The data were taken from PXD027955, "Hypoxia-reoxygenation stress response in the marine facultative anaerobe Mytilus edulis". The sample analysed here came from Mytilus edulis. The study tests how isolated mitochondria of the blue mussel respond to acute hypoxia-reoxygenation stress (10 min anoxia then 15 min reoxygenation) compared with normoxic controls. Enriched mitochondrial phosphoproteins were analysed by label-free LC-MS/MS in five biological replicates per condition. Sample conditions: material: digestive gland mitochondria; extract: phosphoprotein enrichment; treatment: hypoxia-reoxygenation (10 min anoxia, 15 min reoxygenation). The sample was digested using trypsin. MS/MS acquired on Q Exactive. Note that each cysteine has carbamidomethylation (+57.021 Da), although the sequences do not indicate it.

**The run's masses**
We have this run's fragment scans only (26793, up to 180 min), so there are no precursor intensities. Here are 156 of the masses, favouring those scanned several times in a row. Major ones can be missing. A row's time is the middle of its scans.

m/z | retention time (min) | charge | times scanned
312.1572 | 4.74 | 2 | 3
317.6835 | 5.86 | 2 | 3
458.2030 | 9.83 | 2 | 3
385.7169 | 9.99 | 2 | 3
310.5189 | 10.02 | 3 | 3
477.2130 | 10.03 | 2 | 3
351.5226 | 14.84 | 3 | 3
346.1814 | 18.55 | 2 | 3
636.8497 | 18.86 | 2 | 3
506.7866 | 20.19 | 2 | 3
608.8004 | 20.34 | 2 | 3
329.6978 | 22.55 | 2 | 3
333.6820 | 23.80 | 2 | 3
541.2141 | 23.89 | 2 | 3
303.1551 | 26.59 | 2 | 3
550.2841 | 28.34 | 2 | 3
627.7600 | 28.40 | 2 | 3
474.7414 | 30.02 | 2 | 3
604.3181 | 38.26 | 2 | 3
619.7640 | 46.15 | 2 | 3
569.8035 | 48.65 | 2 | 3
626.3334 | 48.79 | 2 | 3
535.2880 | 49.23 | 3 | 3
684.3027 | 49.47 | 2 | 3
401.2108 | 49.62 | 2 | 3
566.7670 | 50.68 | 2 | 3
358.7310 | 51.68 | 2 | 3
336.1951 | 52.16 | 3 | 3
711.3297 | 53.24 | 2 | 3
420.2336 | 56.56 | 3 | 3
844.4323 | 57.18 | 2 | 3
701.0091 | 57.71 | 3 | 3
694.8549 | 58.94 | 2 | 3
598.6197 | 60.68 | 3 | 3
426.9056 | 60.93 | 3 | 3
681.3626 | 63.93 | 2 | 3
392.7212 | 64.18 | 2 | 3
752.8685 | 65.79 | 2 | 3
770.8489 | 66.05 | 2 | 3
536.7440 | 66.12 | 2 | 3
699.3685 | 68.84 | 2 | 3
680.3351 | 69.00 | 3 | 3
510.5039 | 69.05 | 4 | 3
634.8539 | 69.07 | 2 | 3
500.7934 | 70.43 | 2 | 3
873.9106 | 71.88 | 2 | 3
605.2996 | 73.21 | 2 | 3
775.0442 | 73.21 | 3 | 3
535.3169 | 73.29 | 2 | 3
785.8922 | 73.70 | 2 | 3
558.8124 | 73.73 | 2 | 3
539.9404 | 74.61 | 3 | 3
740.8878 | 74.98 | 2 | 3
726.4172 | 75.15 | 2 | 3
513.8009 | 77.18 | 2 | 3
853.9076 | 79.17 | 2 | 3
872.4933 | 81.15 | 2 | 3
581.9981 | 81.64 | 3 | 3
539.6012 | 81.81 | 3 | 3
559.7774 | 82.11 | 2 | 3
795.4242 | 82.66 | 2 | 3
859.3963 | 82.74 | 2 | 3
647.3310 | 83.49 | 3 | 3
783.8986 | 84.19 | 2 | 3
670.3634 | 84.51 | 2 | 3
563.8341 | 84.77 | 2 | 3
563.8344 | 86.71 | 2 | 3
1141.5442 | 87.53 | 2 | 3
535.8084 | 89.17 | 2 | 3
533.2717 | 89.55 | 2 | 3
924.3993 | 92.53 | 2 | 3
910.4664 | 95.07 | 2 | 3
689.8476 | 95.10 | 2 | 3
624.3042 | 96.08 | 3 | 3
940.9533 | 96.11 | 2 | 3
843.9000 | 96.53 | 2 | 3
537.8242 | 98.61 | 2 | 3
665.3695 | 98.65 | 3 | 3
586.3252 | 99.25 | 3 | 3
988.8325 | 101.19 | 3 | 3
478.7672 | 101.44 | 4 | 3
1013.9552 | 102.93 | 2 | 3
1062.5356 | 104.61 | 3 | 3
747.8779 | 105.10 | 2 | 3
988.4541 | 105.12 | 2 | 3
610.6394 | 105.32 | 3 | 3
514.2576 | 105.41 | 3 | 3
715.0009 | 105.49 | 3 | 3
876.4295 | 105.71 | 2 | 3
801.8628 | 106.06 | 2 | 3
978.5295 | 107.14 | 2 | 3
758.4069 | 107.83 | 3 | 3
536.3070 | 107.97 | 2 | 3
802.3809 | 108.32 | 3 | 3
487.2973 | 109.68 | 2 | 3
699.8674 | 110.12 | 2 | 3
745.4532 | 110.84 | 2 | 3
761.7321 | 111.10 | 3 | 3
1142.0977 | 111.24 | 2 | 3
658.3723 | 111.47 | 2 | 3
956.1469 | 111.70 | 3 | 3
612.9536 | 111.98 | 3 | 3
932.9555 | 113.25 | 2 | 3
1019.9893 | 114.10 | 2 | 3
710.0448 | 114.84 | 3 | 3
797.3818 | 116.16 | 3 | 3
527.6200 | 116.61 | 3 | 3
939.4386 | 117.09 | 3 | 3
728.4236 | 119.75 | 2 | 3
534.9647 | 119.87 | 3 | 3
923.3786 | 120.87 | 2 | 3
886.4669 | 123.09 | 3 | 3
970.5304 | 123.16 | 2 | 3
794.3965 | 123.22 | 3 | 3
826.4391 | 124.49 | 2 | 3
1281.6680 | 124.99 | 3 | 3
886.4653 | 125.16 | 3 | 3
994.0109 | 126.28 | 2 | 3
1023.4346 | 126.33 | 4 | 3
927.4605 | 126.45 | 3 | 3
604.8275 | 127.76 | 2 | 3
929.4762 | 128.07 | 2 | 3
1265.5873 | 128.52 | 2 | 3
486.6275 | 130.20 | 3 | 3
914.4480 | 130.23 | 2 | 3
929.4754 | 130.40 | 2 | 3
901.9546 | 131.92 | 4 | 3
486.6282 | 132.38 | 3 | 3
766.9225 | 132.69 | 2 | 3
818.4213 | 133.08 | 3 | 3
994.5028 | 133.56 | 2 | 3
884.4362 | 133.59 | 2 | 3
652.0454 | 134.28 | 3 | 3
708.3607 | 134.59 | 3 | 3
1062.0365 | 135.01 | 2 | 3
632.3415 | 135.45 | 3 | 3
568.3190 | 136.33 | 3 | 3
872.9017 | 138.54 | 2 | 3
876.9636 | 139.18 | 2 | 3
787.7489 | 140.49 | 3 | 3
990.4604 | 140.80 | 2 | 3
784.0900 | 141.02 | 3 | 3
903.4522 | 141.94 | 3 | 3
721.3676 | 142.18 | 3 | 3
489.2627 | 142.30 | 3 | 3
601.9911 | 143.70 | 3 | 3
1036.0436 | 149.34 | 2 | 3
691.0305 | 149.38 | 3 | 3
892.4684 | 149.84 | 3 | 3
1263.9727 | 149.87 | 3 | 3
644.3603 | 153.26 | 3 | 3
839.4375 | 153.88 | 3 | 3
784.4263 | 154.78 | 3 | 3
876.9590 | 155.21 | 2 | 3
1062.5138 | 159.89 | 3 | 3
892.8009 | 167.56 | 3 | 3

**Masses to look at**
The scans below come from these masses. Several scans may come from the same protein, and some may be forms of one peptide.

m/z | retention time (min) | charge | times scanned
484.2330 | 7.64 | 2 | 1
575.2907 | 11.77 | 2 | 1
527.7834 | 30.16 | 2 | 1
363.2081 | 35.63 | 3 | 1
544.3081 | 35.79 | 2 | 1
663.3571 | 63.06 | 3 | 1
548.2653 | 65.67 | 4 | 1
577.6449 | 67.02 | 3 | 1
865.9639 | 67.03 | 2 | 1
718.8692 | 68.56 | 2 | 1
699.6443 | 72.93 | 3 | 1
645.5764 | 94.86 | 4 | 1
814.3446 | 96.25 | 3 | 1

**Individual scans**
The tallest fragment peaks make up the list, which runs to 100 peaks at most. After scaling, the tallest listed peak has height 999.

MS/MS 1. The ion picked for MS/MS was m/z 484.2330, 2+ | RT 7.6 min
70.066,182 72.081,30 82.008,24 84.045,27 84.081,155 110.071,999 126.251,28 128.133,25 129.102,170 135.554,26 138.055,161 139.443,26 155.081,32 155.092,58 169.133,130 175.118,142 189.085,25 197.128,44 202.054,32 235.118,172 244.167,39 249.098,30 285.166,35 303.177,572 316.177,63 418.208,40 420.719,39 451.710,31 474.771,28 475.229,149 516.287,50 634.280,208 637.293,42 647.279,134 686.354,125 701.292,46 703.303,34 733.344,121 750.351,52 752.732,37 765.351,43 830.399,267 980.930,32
Annotation:
m/z 175.118: y1 +R
m/z 303.177: y2 +Q
m/z 418.208: y3 +D
m/z 634.280: y5 +TD
m/z 733.344: y6 +V
m/z 830.399: y7 +P
m/z 235.118: b2 +HP
m/z 285.166: y2-H2O
m/z 316.177: b3-H2O
m/z 647.279: b6-H2O
m/z 475.229: prec-H2O^2
m/z 169.133: internal PV-CO
m/z 197.128: internal PV
m/z 70.066: immonium P
m/z 72.081: immonium V
m/z 84.045: immonium Q-NH3
m/z 110.071: immonium H
Interpretation: HPVTDDQR (prob. 0.99)

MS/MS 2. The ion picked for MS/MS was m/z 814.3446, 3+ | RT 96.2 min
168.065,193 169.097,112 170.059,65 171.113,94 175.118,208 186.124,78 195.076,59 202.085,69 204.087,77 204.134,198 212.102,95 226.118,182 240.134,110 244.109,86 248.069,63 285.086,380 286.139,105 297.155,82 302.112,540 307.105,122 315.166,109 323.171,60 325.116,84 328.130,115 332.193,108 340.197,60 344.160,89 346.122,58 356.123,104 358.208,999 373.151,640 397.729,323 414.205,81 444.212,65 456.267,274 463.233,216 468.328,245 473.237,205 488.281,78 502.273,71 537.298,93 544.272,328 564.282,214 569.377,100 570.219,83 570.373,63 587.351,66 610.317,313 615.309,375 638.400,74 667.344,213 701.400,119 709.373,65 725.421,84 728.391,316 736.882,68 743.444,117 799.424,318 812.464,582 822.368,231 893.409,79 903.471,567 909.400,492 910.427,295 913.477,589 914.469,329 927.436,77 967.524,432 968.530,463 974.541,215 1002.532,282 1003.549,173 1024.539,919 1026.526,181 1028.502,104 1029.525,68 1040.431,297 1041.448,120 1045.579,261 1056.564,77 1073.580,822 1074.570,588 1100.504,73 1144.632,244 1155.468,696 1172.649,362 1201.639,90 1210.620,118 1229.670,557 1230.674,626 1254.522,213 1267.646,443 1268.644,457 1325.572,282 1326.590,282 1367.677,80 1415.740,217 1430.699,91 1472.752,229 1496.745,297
Annotation:
m/z 175.118: y1 +R
m/z 488.281: y4 +AIE
m/z 587.351: y5 +V
m/z 701.400: y6 +N
m/z 913.477: y8 +PD
m/z 1028.502: y9 +D
m/z 248.069: b2 +CS
m/z 307.105: a3
Interpretation: CSSYSGSSFN[Deamidated]TSFDPDNVAIER (prob. 0.75) / CSSYSGSSFNTSFDPDNVAIER via the M+1 peak (prob. 0.05)
A deamidated peptide is hard to tell from a heavier isotope of the unmodified one.

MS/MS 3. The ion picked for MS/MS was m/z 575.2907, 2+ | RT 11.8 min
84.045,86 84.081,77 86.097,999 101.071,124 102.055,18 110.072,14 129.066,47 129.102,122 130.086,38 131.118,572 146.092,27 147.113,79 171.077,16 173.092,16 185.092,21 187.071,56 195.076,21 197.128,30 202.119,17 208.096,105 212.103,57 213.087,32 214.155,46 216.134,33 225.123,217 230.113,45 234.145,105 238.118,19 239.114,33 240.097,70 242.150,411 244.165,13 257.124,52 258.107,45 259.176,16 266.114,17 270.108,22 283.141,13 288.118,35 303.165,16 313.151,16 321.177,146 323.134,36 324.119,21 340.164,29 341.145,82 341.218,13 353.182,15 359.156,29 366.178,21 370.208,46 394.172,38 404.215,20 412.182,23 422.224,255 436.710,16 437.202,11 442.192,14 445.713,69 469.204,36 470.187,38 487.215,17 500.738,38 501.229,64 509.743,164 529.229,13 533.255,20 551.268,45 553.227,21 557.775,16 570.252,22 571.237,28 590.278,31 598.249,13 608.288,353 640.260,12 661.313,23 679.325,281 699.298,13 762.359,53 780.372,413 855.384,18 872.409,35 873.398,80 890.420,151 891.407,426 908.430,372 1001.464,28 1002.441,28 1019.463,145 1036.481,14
Annotation:
m/z 147.113: y1 +K
m/z 234.145: y2 +S
m/z 321.177: y3 +S
m/z 422.224: y4 +T
m/z 551.268: y5 +E
m/z 608.288: y6 +G
m/z 679.325: y7 +A
m/z 340.164: y7^2
m/z 780.372: y8 +T
m/z 908.430: y9 +Q
m/z 1036.481: y10 +Q
m/z 242.150: b2 +LQ
m/z 370.208: b3 +Q
m/z 129.102: y1-H2O
m/z 130.086: y1-NH3
m/z 216.134: y2-H2O
m/z 303.165: y3-H2O
m/z 404.215: y4-H2O
m/z 533.255: y5-H2O
m/z 590.278: y6-H2O
m/z 661.313: y7-H2O
m/z 762.359: y8-H2O
m/z 890.420: y9-H2O
m/z 891.407: y9-NH3
m/z 445.713: y9-H2O^2
m/z 1019.463: y10-NH3
m/z 509.743: y10-H2O^2
m/z 225.123: b2-NH3
m/z 353.182: b3-NH3
m/z 214.155: a2
m/z 129.066: internal AG
m/z 173.092: internal TA
m/z 187.071: internal GE
m/z 202.119: internal QT-CO
m/z 212.103: internal QT-H2O
m/z 230.113: internal QT
m/z 240.097: internal AGE-H2O
m/z 257.124: internal QQ
m/z 258.107: internal AGE
m/z 270.108: internal GET-H2O
m/z 288.118: internal GET
m/z 359.156: internal TAGE
m/z 84.045: immonium E-H2O
m/z 84.081: immonium K-NH3
m/z 86.097: immonium L/I
m/z 101.071: immonium Q
m/z 102.055: immonium E
Interpretation: LQQTAGETSSK (prob. 0.99)

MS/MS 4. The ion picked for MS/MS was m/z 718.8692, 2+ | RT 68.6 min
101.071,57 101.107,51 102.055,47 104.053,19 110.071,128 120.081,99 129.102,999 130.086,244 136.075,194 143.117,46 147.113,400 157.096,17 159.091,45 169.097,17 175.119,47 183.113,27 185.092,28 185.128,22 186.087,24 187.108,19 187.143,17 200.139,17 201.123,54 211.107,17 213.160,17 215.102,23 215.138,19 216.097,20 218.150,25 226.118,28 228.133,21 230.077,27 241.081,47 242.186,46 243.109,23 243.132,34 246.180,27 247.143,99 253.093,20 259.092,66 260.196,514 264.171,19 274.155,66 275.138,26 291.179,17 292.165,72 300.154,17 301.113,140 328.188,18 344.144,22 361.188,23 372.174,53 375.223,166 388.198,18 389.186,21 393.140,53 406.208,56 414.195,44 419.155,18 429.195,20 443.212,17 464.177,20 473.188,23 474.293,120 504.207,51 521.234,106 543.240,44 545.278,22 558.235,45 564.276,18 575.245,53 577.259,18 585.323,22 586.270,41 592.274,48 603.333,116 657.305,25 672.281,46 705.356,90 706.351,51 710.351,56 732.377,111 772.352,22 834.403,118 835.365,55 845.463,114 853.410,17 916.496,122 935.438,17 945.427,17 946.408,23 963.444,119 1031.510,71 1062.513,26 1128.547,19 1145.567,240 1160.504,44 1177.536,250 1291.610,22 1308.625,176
Annotation:
m/z 147.113: y1 +K
m/z 260.196: y2 +L
m/z 375.223: y3 +D
m/z 474.293: y4 +V
m/z 603.333: y5 +E
m/z 732.377: y6 +E
m/z 845.463: y7 +L
m/z 916.496: y8 +A
m/z 1145.567: y10 +ND
m/z 1308.625: y11 +Y
m/z 292.165: b2 +KY
m/z 406.208: b3 +N
m/z 521.234: b4 +D
m/z 592.274: b5 +A
m/z 705.356: b6 +L
m/z 834.403: b7 +E
m/z 963.444: b8 +E
m/z 1062.513: b9 +V
m/z 1177.536: b10 +D
m/z 129.102: y1-H2O
m/z 130.086: y1-NH3
m/z 242.186: y2-H2O
m/z 585.323: y5-H2O
m/z 1128.547: y10-NH3
m/z 564.276: y10-H2O^2
m/z 1291.610: y11-NH3
m/z 274.155: b2-H2O
m/z 275.138: b2-NH3
m/z 388.198: b3-H2O
m/z 389.186: b3-NH3
m/z 504.207: b4-NH3
m/z 575.245: b5-NH3
m/z 945.427: b8-H2O
m/z 946.408: b8-NH3
m/z 1160.504: b10-NH3
m/z 101.107: a1
m/z 264.171: a2
m/z 710.351: prec-NH3^2
m/z 185.128: internal AL
m/z 187.108: internal VD-CO
m/z 215.102: internal VD
m/z 215.138: internal LE-CO
m/z 230.077: internal ND
m/z 241.081: internal EE-H2O
m/z 243.132: internal LE
m/z 259.092: internal EE
m/z 300.154: internal DAL
m/z 301.113: internal NDA
m/z 328.188: internal VDL
m/z 344.144: internal EVD
m/z 372.174: internal LEE
m/z 393.140: internal YND
m/z 414.195: internal NDAL
m/z 429.195: internal DALE
m/z 443.212: internal ALEE
m/z 464.177: internal YNDA
m/z 473.188: internal EEVD
m/z 102.055: immonium E
m/z 136.075: immonium Y
Interpretation: KYNDALEEVDLK (prob. 0.99)

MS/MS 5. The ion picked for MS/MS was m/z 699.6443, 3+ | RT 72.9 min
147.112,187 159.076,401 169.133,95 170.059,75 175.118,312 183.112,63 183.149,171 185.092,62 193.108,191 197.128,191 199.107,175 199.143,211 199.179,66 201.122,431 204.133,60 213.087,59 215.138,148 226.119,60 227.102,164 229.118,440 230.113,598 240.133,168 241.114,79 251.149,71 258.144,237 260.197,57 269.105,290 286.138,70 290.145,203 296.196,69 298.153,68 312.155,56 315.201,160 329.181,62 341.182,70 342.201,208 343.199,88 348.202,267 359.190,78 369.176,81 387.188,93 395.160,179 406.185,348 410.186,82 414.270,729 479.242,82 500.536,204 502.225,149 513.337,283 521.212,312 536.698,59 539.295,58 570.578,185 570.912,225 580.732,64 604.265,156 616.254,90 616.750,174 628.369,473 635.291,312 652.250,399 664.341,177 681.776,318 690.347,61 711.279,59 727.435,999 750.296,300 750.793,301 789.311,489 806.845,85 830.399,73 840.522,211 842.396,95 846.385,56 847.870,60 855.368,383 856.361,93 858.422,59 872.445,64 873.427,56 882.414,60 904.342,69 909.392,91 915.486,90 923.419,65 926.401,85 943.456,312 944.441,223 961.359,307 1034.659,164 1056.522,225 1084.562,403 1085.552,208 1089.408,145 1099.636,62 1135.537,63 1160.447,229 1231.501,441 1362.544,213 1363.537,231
Annotation:
m/z 175.118: y1 +R
m/z 406.185: y3 +CA
m/z 521.212: y4 +D
m/z 652.250: y5 +M
m/z 789.311: y6 +H
m/z 395.160: y6^2
m/z 904.342: y7 +D
m/z 961.359: y8 +G
m/z 1089.408: y9 +Q
m/z 1160.447: y10 +A
m/z 580.732: y10^2
m/z 1231.501: y11 +A
m/z 616.254: y11^2
m/z 1362.544: y12 +M
m/z 681.776: y12^2
m/z 750.296: y13^2 +H
m/z 806.845: y14^2 +L
m/z 855.368: y15^2 +P
m/z 604.265: y16^3 +T
m/z 286.138: b3 +N[Deamidated]GL
m/z 387.188: b4 +T
m/z 1135.537: b11
m/z 536.698: y9-NH3^2
m/z 369.176: b4-H2O
m/z 258.144: a3
m/z 359.190: a4
m/z 348.202: internal PLH
m/z 479.242: internal PLHM
m/z 616.750: y11^2 M+1
m/z 750.793: y13^2 M+1
m/z 1363.537: y12 M+1
Interpretation: N[Deamidated]GLTPLHMAAQGDHMDCAR via the M+1 peak (prob. 0.90)

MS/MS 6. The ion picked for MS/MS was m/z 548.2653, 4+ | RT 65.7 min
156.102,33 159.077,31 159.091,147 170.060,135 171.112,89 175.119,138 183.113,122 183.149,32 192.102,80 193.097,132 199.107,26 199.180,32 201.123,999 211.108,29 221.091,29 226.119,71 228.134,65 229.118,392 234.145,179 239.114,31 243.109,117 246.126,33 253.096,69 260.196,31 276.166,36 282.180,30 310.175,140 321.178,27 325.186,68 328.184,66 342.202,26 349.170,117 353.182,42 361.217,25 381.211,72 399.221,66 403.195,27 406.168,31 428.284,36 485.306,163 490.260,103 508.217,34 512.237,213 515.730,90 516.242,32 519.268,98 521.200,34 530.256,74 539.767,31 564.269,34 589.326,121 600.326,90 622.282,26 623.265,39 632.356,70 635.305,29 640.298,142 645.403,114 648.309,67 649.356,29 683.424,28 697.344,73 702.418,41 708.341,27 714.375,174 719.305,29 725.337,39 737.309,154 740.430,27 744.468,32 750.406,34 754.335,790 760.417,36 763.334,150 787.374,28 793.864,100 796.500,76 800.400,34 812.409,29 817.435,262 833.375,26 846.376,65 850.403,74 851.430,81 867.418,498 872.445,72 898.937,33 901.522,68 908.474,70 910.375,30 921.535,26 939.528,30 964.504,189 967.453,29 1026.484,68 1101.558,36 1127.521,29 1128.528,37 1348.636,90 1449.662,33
Annotation:
m/z 175.119: y1 +R
m/z 519.268: y4 +NMV
m/z 632.356: y5 +I
m/z 760.417: y6 +Q
m/z 817.435: y7 +G
m/z 964.504: y8 +F
m/z 1101.558: y9 +H
m/z 1348.636: y11 +SC
m/z 1449.662: y12 +T
m/z 725.337: y12^2
m/z 793.864: y13^2 +H
m/z 850.403: y14^2 +L
m/z 898.937: y15^2 +P
m/z 530.256: y18^4 +GYT
m/z 800.400: y7-NH3
Interpretation: AGYTPLHTSCHFGQINMVR via the M+1 peak (prob. 0.90)

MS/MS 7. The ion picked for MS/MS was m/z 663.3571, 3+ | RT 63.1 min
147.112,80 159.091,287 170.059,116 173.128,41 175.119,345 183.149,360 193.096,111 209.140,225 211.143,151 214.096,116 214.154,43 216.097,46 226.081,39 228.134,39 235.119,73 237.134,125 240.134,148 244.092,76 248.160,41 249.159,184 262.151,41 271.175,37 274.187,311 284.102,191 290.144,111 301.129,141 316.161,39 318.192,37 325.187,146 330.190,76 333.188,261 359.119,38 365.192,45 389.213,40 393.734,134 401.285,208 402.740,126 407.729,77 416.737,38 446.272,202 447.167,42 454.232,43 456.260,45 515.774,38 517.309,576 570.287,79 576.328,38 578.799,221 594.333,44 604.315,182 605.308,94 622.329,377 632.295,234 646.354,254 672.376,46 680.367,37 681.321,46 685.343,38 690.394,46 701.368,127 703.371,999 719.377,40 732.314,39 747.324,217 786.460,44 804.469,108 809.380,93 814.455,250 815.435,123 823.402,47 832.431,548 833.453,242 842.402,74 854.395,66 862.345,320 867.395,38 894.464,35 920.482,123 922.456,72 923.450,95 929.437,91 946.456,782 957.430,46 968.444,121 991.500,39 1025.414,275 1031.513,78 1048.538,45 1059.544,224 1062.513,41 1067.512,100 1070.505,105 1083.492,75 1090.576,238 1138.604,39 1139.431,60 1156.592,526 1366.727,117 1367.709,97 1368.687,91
Annotation:
m/z 175.119: y1 +R
m/z 262.151: y2 +S
m/z 333.188: y3 +A
m/z 446.272: y4 +L
m/z 517.309: y5 +A
m/z 646.354: y6 +E
m/z 703.371: y7 +G
m/z 946.456: y9 +NE
m/z 1059.544: y10 +L
m/z 1156.592: y11 +P
m/z 578.799: y11^2
m/z 1366.727: y13 +PL
m/z 622.329: b5
m/z 719.377: b6 +P
m/z 416.737: b7^2 +L
m/z 316.161: y3-NH3
m/z 929.437: y9-NH3
m/z 570.287: y11-NH3^2
m/z 240.134: b2-H2O
m/z 604.315: b5-H2O
m/z 605.308: b5-NH3
m/z 701.368: b6-H2O
m/z 814.455: b7-H2O
m/z 815.435: b7-NH3
m/z 407.729: b7-H2O^2
m/z 456.260: b8-H2O^2
m/z 594.333: a5
m/z 183.149: internal PL-CO
m/z 211.143: internal PL
m/z 216.097: internal NE-CO
m/z 226.081: internal NE-H2O
m/z 228.134: internal LN
m/z 235.119: internal HP
m/z 244.092: internal NE
m/z 325.187: internal PLN
m/z 365.192: internal LNH
m/z 454.232: internal PLNE
Interpretation: EKLNHPLPLNEGEALASR (prob. 0.99)

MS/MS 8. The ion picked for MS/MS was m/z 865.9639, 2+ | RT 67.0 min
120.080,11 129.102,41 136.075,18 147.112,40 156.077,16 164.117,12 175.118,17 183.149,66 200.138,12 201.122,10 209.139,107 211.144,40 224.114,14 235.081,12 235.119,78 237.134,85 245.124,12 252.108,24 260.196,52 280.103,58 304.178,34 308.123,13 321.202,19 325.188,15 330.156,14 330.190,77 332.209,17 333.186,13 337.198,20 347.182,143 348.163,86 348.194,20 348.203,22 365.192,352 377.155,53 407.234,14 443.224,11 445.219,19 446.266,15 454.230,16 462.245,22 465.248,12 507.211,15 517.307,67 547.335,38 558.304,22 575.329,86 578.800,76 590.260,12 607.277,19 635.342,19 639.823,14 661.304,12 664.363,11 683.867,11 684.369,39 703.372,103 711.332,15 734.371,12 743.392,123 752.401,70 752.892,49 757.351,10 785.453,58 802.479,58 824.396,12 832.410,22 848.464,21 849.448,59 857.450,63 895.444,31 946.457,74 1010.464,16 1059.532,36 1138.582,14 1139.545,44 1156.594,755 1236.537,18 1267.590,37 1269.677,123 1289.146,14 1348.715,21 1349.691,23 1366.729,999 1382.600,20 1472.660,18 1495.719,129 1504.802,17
Relative to scan 7, the neutral mass is about 257.14 Da lighter. Shared peaks include scan 7's y3, y5, y7, y9, y10, y11, y11^2 and y13. Shifted by that mass: scan 7's b5 to 365.192 (b3 here), b6 to 462.245 (b4 here).
Annotation:
m/z 175.118: y1 +R
m/z 333.186: y3 +AS
m/z 517.307: y5 +AL
m/z 703.372: y7 +GE
m/z 832.410: y8 +E
m/z 946.457: y9 +N
m/z 1059.532: y10 +L
m/z 1156.594: y11 +P
m/z 578.800: y11^2
m/z 1269.677: y12 +L
m/z 635.342: y12^2
m/z 1366.729: y13 +P
m/z 683.867: y13^2
m/z 752.401: y14^2 +H
m/z 365.192: b3 +LNH
m/z 462.245: b4 +P
m/z 575.329: b5 +L
m/z 245.124: y2-NH3
m/z 1138.582: y11-H2O
m/z 1348.715: y13-H2O
m/z 1349.691: y13-NH3
m/z 743.392: y14-H2O^2
m/z 347.182: b3-H2O
m/z 348.163: b3-NH3
m/z 445.219: b4-NH3
m/z 558.304: b5-NH3
m/z 200.138: a2
m/z 337.198: a3
m/z 547.335: a5
m/z 857.450: prec-NH3^2
m/z 183.149: internal PL-CO
m/z 211.144: internal PL
m/z 224.114: internal NH-CO
m/z 235.119: internal HP
m/z 252.108: internal NH
m/z 325.188: internal PLN
m/z 348.203: internal HPL
m/z 454.230: internal PLNE
m/z 664.363: internal PLPLNE
Interpretation: LNHPLPLNEGEALASR (prob. 0.99)

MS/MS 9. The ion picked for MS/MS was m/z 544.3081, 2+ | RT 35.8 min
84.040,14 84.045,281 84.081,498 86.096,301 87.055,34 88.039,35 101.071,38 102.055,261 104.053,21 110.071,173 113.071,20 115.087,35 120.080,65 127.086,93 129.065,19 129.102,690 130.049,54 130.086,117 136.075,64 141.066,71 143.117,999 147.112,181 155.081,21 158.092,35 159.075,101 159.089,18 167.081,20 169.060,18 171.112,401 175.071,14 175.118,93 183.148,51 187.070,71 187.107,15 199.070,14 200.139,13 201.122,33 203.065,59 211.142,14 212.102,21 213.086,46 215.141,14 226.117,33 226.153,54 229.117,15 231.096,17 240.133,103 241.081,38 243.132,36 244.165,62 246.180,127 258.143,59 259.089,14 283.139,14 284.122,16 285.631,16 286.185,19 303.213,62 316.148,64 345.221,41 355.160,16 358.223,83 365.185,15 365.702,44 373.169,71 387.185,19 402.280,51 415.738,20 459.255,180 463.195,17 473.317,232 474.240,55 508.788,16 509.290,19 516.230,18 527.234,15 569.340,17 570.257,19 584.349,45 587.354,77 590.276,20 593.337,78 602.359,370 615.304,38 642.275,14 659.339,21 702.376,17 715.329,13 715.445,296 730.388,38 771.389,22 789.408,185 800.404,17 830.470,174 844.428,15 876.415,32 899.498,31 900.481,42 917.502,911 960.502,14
Annotation:
m/z 147.112: y1 +K
m/z 303.213: y2 +R
m/z 402.280: y3 +V
m/z 473.317: y4 +A
m/z 602.359: y5 +E
m/z 715.445: y6 +L
m/z 358.223: y6^2
m/z 830.470: y7 +D
m/z 415.738: y7^2
m/z 917.502: y8 +S
m/z 459.255: y8^2
m/z 508.788: y9^2 +V
m/z 171.112: b2 +AV
m/z 258.143: b3 +S
m/z 373.169: b4 +D
m/z 129.102: y1-H2O
m/z 130.086: y1-NH3
m/z 286.185: y2-NH3
m/z 584.349: y5-H2O
m/z 899.498: y8-H2O
m/z 900.481: y8-NH3
m/z 240.133: b3-H2O
m/z 355.160: b4-H2O
m/z 143.117: a2
m/z 175.071: internal SD-CO
m/z 187.107: internal VS
m/z 201.122: internal DL-CO
m/z 203.065: internal SD
m/z 229.117: internal DL
m/z 243.132: internal LE
m/z 316.148: internal SDL
m/z 84.045: immonium E-H2O
m/z 84.081: immonium K-NH3
m/z 86.096: immonium L/I
m/z 88.039: immonium D
m/z 102.055: immonium E
m/z 509.290: y9^2 M+1
Interpretation: AVSDLEAVRK (prob. 0.99)

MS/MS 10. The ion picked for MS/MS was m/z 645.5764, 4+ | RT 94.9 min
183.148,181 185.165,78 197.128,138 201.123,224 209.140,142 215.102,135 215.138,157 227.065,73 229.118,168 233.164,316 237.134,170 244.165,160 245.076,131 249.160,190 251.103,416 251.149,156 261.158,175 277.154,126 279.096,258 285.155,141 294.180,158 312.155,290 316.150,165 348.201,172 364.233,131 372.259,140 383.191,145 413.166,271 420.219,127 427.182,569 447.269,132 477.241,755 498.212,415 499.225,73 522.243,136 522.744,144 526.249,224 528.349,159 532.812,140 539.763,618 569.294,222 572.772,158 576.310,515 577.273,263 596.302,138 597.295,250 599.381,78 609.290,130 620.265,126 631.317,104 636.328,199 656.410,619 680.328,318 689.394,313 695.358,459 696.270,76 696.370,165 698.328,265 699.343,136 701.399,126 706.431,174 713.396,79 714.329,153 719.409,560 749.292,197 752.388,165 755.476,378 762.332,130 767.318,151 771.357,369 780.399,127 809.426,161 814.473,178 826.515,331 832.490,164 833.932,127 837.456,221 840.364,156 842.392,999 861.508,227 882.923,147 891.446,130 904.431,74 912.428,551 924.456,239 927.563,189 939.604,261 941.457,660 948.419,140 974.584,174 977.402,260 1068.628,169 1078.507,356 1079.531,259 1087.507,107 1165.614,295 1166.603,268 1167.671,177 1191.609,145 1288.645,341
Annotation:
m/z 577.273: y5
m/z 714.329: y6 +H
m/z 771.357: y7 +G
m/z 842.392: y8 +A
m/z 941.457: y9 +V
m/z 1078.507: y10 +H
m/z 539.763: y10^2
m/z 1191.609: y11 +L
m/z 596.302: y11^2
m/z 1288.645: y12 +P
m/z 695.358: y13^2 +T
m/z 383.191: b4
m/z 498.212: b5 +D
m/z 597.295: b6 +V
m/z 698.328: b7 +T
m/z 912.428: b9 +VD
m/z 636.328: y12-NH3^2
m/z 680.328: b7-H2O
m/z 569.294: a6
m/z 312.155: internal PVD
m/z 316.150: internal DVT
m/z 348.201: internal PLH
m/z 427.182: internal PVDD
m/z 447.269: internal PLHV
m/z 526.249: internal PVDDV
Interpretation: APVDDVTVDYLTPLHVAGHCGNVK via the M+2 peak (prob. 0.99)

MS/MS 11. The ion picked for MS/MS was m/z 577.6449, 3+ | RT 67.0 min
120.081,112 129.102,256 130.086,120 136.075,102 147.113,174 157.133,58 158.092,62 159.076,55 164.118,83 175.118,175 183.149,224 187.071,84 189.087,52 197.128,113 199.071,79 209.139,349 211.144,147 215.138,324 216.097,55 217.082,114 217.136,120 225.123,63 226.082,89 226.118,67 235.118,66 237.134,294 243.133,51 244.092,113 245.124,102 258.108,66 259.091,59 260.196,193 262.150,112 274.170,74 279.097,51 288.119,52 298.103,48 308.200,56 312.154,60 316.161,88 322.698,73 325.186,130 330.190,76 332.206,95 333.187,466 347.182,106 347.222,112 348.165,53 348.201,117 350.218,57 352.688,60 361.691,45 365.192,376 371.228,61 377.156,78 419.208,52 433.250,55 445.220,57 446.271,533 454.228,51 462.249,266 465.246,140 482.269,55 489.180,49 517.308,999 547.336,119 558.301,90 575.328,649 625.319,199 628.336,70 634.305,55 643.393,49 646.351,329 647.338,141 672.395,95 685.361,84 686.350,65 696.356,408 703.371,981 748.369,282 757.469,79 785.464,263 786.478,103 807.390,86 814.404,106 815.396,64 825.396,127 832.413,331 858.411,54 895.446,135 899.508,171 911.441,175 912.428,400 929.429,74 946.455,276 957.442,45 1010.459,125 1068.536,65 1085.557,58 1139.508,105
Same neutral mass as scan 8, at another charge and at about the same time. Shared peaks include that scan's b4, b5, y1, y3, y5, y7, y8 and y9.
Annotation:
m/z 175.118: y1 +R
m/z 262.150: y2 +S
m/z 333.187: y3 +A
m/z 446.271: y4 +L
m/z 517.308: y5 +A
m/z 646.351: y6 +E
m/z 703.371: y7 +G
m/z 832.413: y8 +E
m/z 946.455: y9 +N
m/z 365.192: b3 +LNH
m/z 462.249: b4 +P
m/z 575.328: b5 +L
m/z 785.464: b7 +PL
m/z 899.508: b8 +N
m/z 158.092: y1-NH3
m/z 245.124: y2-NH3
m/z 316.161: y3-NH3
m/z 628.336: y6-H2O
m/z 685.361: y7-H2O
m/z 686.350: y7-NH3
m/z 814.404: y8-H2O
m/z 929.429: y9-NH3
m/z 347.182: b3-H2O
m/z 348.165: b3-NH3
m/z 445.220: b4-NH3
m/z 558.301: b5-NH3
m/z 1068.536: b10-NH3
m/z 547.336: a5
m/z 757.469: a7
m/z 159.076: internal AS
m/z 183.149: internal PL-CO
m/z 187.071: internal EG
m/z 211.144: internal PL
m/z 216.097: internal NE-CO
m/z 226.082: internal NE-H2O
m/z 235.118: internal HP
m/z 244.092: internal NE
m/z 258.108: internal GEA
m/z 325.186: internal PLN
m/z 348.201: internal HPL
m/z 454.228: internal PLNE
Interpretation: LNHPLPLNEGEALASR (prob. 0.99)

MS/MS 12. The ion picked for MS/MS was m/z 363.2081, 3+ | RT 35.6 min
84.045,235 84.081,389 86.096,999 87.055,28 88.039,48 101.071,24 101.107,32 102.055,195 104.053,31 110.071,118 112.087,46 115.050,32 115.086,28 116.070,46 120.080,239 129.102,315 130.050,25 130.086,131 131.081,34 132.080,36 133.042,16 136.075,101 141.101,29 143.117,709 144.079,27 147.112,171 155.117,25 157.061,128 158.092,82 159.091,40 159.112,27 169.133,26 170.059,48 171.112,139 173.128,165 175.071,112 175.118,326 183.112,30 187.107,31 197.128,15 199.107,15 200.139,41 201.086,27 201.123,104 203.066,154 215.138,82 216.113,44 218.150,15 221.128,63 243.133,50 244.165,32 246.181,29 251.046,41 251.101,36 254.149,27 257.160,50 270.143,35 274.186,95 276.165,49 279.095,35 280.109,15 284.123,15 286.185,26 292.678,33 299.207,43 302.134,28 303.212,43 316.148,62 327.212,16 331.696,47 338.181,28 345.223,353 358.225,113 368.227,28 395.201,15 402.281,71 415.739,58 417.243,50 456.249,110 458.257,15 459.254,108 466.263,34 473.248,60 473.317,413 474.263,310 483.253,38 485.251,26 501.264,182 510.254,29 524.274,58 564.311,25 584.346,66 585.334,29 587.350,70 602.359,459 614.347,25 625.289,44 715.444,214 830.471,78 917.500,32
The same neutral mass as scan 9, in a different charge state and at about the same time. The peaks in common include scan 9's y4, y5, y6, y6^2, y7, y7^2, y8 and y8^2.
Annotation:
m/z 147.112: y1 +K
m/z 303.212: y2 +R
m/z 402.281: y3 +V
m/z 473.317: y4 +A
m/z 602.359: y5 +E
m/z 715.444: y6 +L
m/z 358.225: y6^2
m/z 830.471: y7 +D
m/z 415.739: y7^2
m/z 917.500: y8 +S
m/z 459.254: y8^2
m/z 171.112: b2 +AV
m/z 129.102: y1-H2O
m/z 130.086: y1-NH3
m/z 286.185: y2-NH3
m/z 584.346: y5-H2O
m/z 585.334: y5-NH3
m/z 292.678: y5-H2O^2
m/z 143.117: a2
m/z 284.123: internal VSD-H2O
m/z 302.134: internal VSD
m/z 316.148: internal SDL
m/z 327.212: internal AVR
m/z 84.045: immonium E-H2O
m/z 84.081: immonium K-NH3
m/z 86.096: immonium L/I
m/z 88.039: immonium D
m/z 101.107: immonium K
m/z 102.055: immonium E
m/z 112.087: immonium R-NH3
Interpretation: AVSDLEAVRK (prob. 0.98)

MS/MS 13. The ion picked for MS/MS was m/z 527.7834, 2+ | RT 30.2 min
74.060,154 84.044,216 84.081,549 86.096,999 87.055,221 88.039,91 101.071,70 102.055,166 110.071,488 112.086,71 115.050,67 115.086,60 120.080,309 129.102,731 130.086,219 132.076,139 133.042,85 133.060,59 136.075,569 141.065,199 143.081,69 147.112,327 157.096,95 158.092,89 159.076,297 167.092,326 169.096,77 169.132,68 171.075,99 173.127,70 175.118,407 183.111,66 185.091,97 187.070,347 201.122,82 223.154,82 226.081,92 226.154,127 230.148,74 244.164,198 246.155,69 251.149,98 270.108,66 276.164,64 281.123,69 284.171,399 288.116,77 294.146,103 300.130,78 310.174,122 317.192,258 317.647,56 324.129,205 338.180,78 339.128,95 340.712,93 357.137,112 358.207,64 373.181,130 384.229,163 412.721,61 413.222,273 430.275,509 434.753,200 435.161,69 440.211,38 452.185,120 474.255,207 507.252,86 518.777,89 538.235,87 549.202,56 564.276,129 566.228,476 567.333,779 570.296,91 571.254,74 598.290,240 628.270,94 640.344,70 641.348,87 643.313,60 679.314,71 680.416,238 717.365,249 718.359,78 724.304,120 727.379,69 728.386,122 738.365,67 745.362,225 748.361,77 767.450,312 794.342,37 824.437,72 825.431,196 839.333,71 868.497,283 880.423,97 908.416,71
Annotation:
m/z 175.118: y1 +R
m/z 246.155: y2 +A
m/z 317.192: y3 +A
m/z 430.275: y4 +L
m/z 567.333: y5 +H
m/z 284.171: y5^2
m/z 680.416: y6 +L
m/z 340.712: y6^2
m/z 767.450: y7 +S
m/z 384.229: y7^2
m/z 868.497: y8 +T
m/z 434.753: y8^2
m/z 187.070: b2 +GE
m/z 288.116: b3 +T
m/z 158.092: y1-NH3
m/z 270.108: b3-H2O
m/z 357.137: b4-H2O
m/z 159.076: a2
m/z 518.777: prec-H2O^2
m/z 338.180: internal SLH
m/z 74.060: immonium T
m/z 84.044: immonium E-H2O
m/z 86.096: immonium L/I
m/z 102.055: immonium E
m/z 110.071: immonium H
m/z 112.086: immonium R-NH3
Interpretation: GETSLHLAAR (prob. 0.99)

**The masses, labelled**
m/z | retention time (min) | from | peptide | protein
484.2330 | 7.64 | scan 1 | HPVTDDQR | ANK (A0A8S3VL63)
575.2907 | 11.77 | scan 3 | LQQTAGETSSK | Endoplasmic reticulum transmembrane protein (A0A8S3S1G2)
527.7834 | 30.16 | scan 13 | GETSLHLAAR | ANK (A0A8S3VL63)
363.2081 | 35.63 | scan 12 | AVSDLEAVRK | Endoplasmic reticulum transmembrane protein (A0A8S3S1G2)
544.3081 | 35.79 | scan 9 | AVSDLEAVRK | Endoplasmic reticulum transmembrane protein (A0A8S3S1G2)
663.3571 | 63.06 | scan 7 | EKLNHPLPLNEGEALASR | ANK (A0A8S3VL63)
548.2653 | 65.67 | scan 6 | AGYTPLHTSCHFGQINMVR via the M+1 peak | ANK (A0A8S3VL63)
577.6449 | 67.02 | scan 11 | LNHPLPLNEGEALASR | ANK (A0A8S3VL63)
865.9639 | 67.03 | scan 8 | LNHPLPLNEGEALASR | ANK (A0A8S3VL63)
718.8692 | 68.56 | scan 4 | KYNDALEEVDLK | Endoplasmic reticulum transmembrane protein (A0A8S3S1G2)
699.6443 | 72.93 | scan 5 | N[Deamidated]GLTPLHMAAQGDHMDCAR via the M+1 peak | ANK (A0A8S3VL63)
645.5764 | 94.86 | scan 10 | APVDDVTVDYLTPLHVAGHCGNVK via the M+2 peak | ANK (A0A8S3VL63)
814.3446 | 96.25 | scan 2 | CSSYSGSSFN[Deamidated]TSFDPDNVAIER (uncertain) | ANK (A0A8S3VL63)

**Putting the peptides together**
- Scans 1, 2, 5, 6, 7, 8, 10, 11 and 13: 8 peptides of ANK (MEDL_67026, A0A8S3VL63). These scans cover residues 327-345, 352-375, 460-469, 723-741, 951-958, 1166-1187 and 1244-1261 of its 1274 residues.
- Scans 3, 4, 9 and 12: 3 peptides of Endoplasmic reticulum transmembrane protein (MEDL_29477, A0A8S3S1G2). These scans cover residues 53-64, 175-184 and 203-213 of its 215 residues.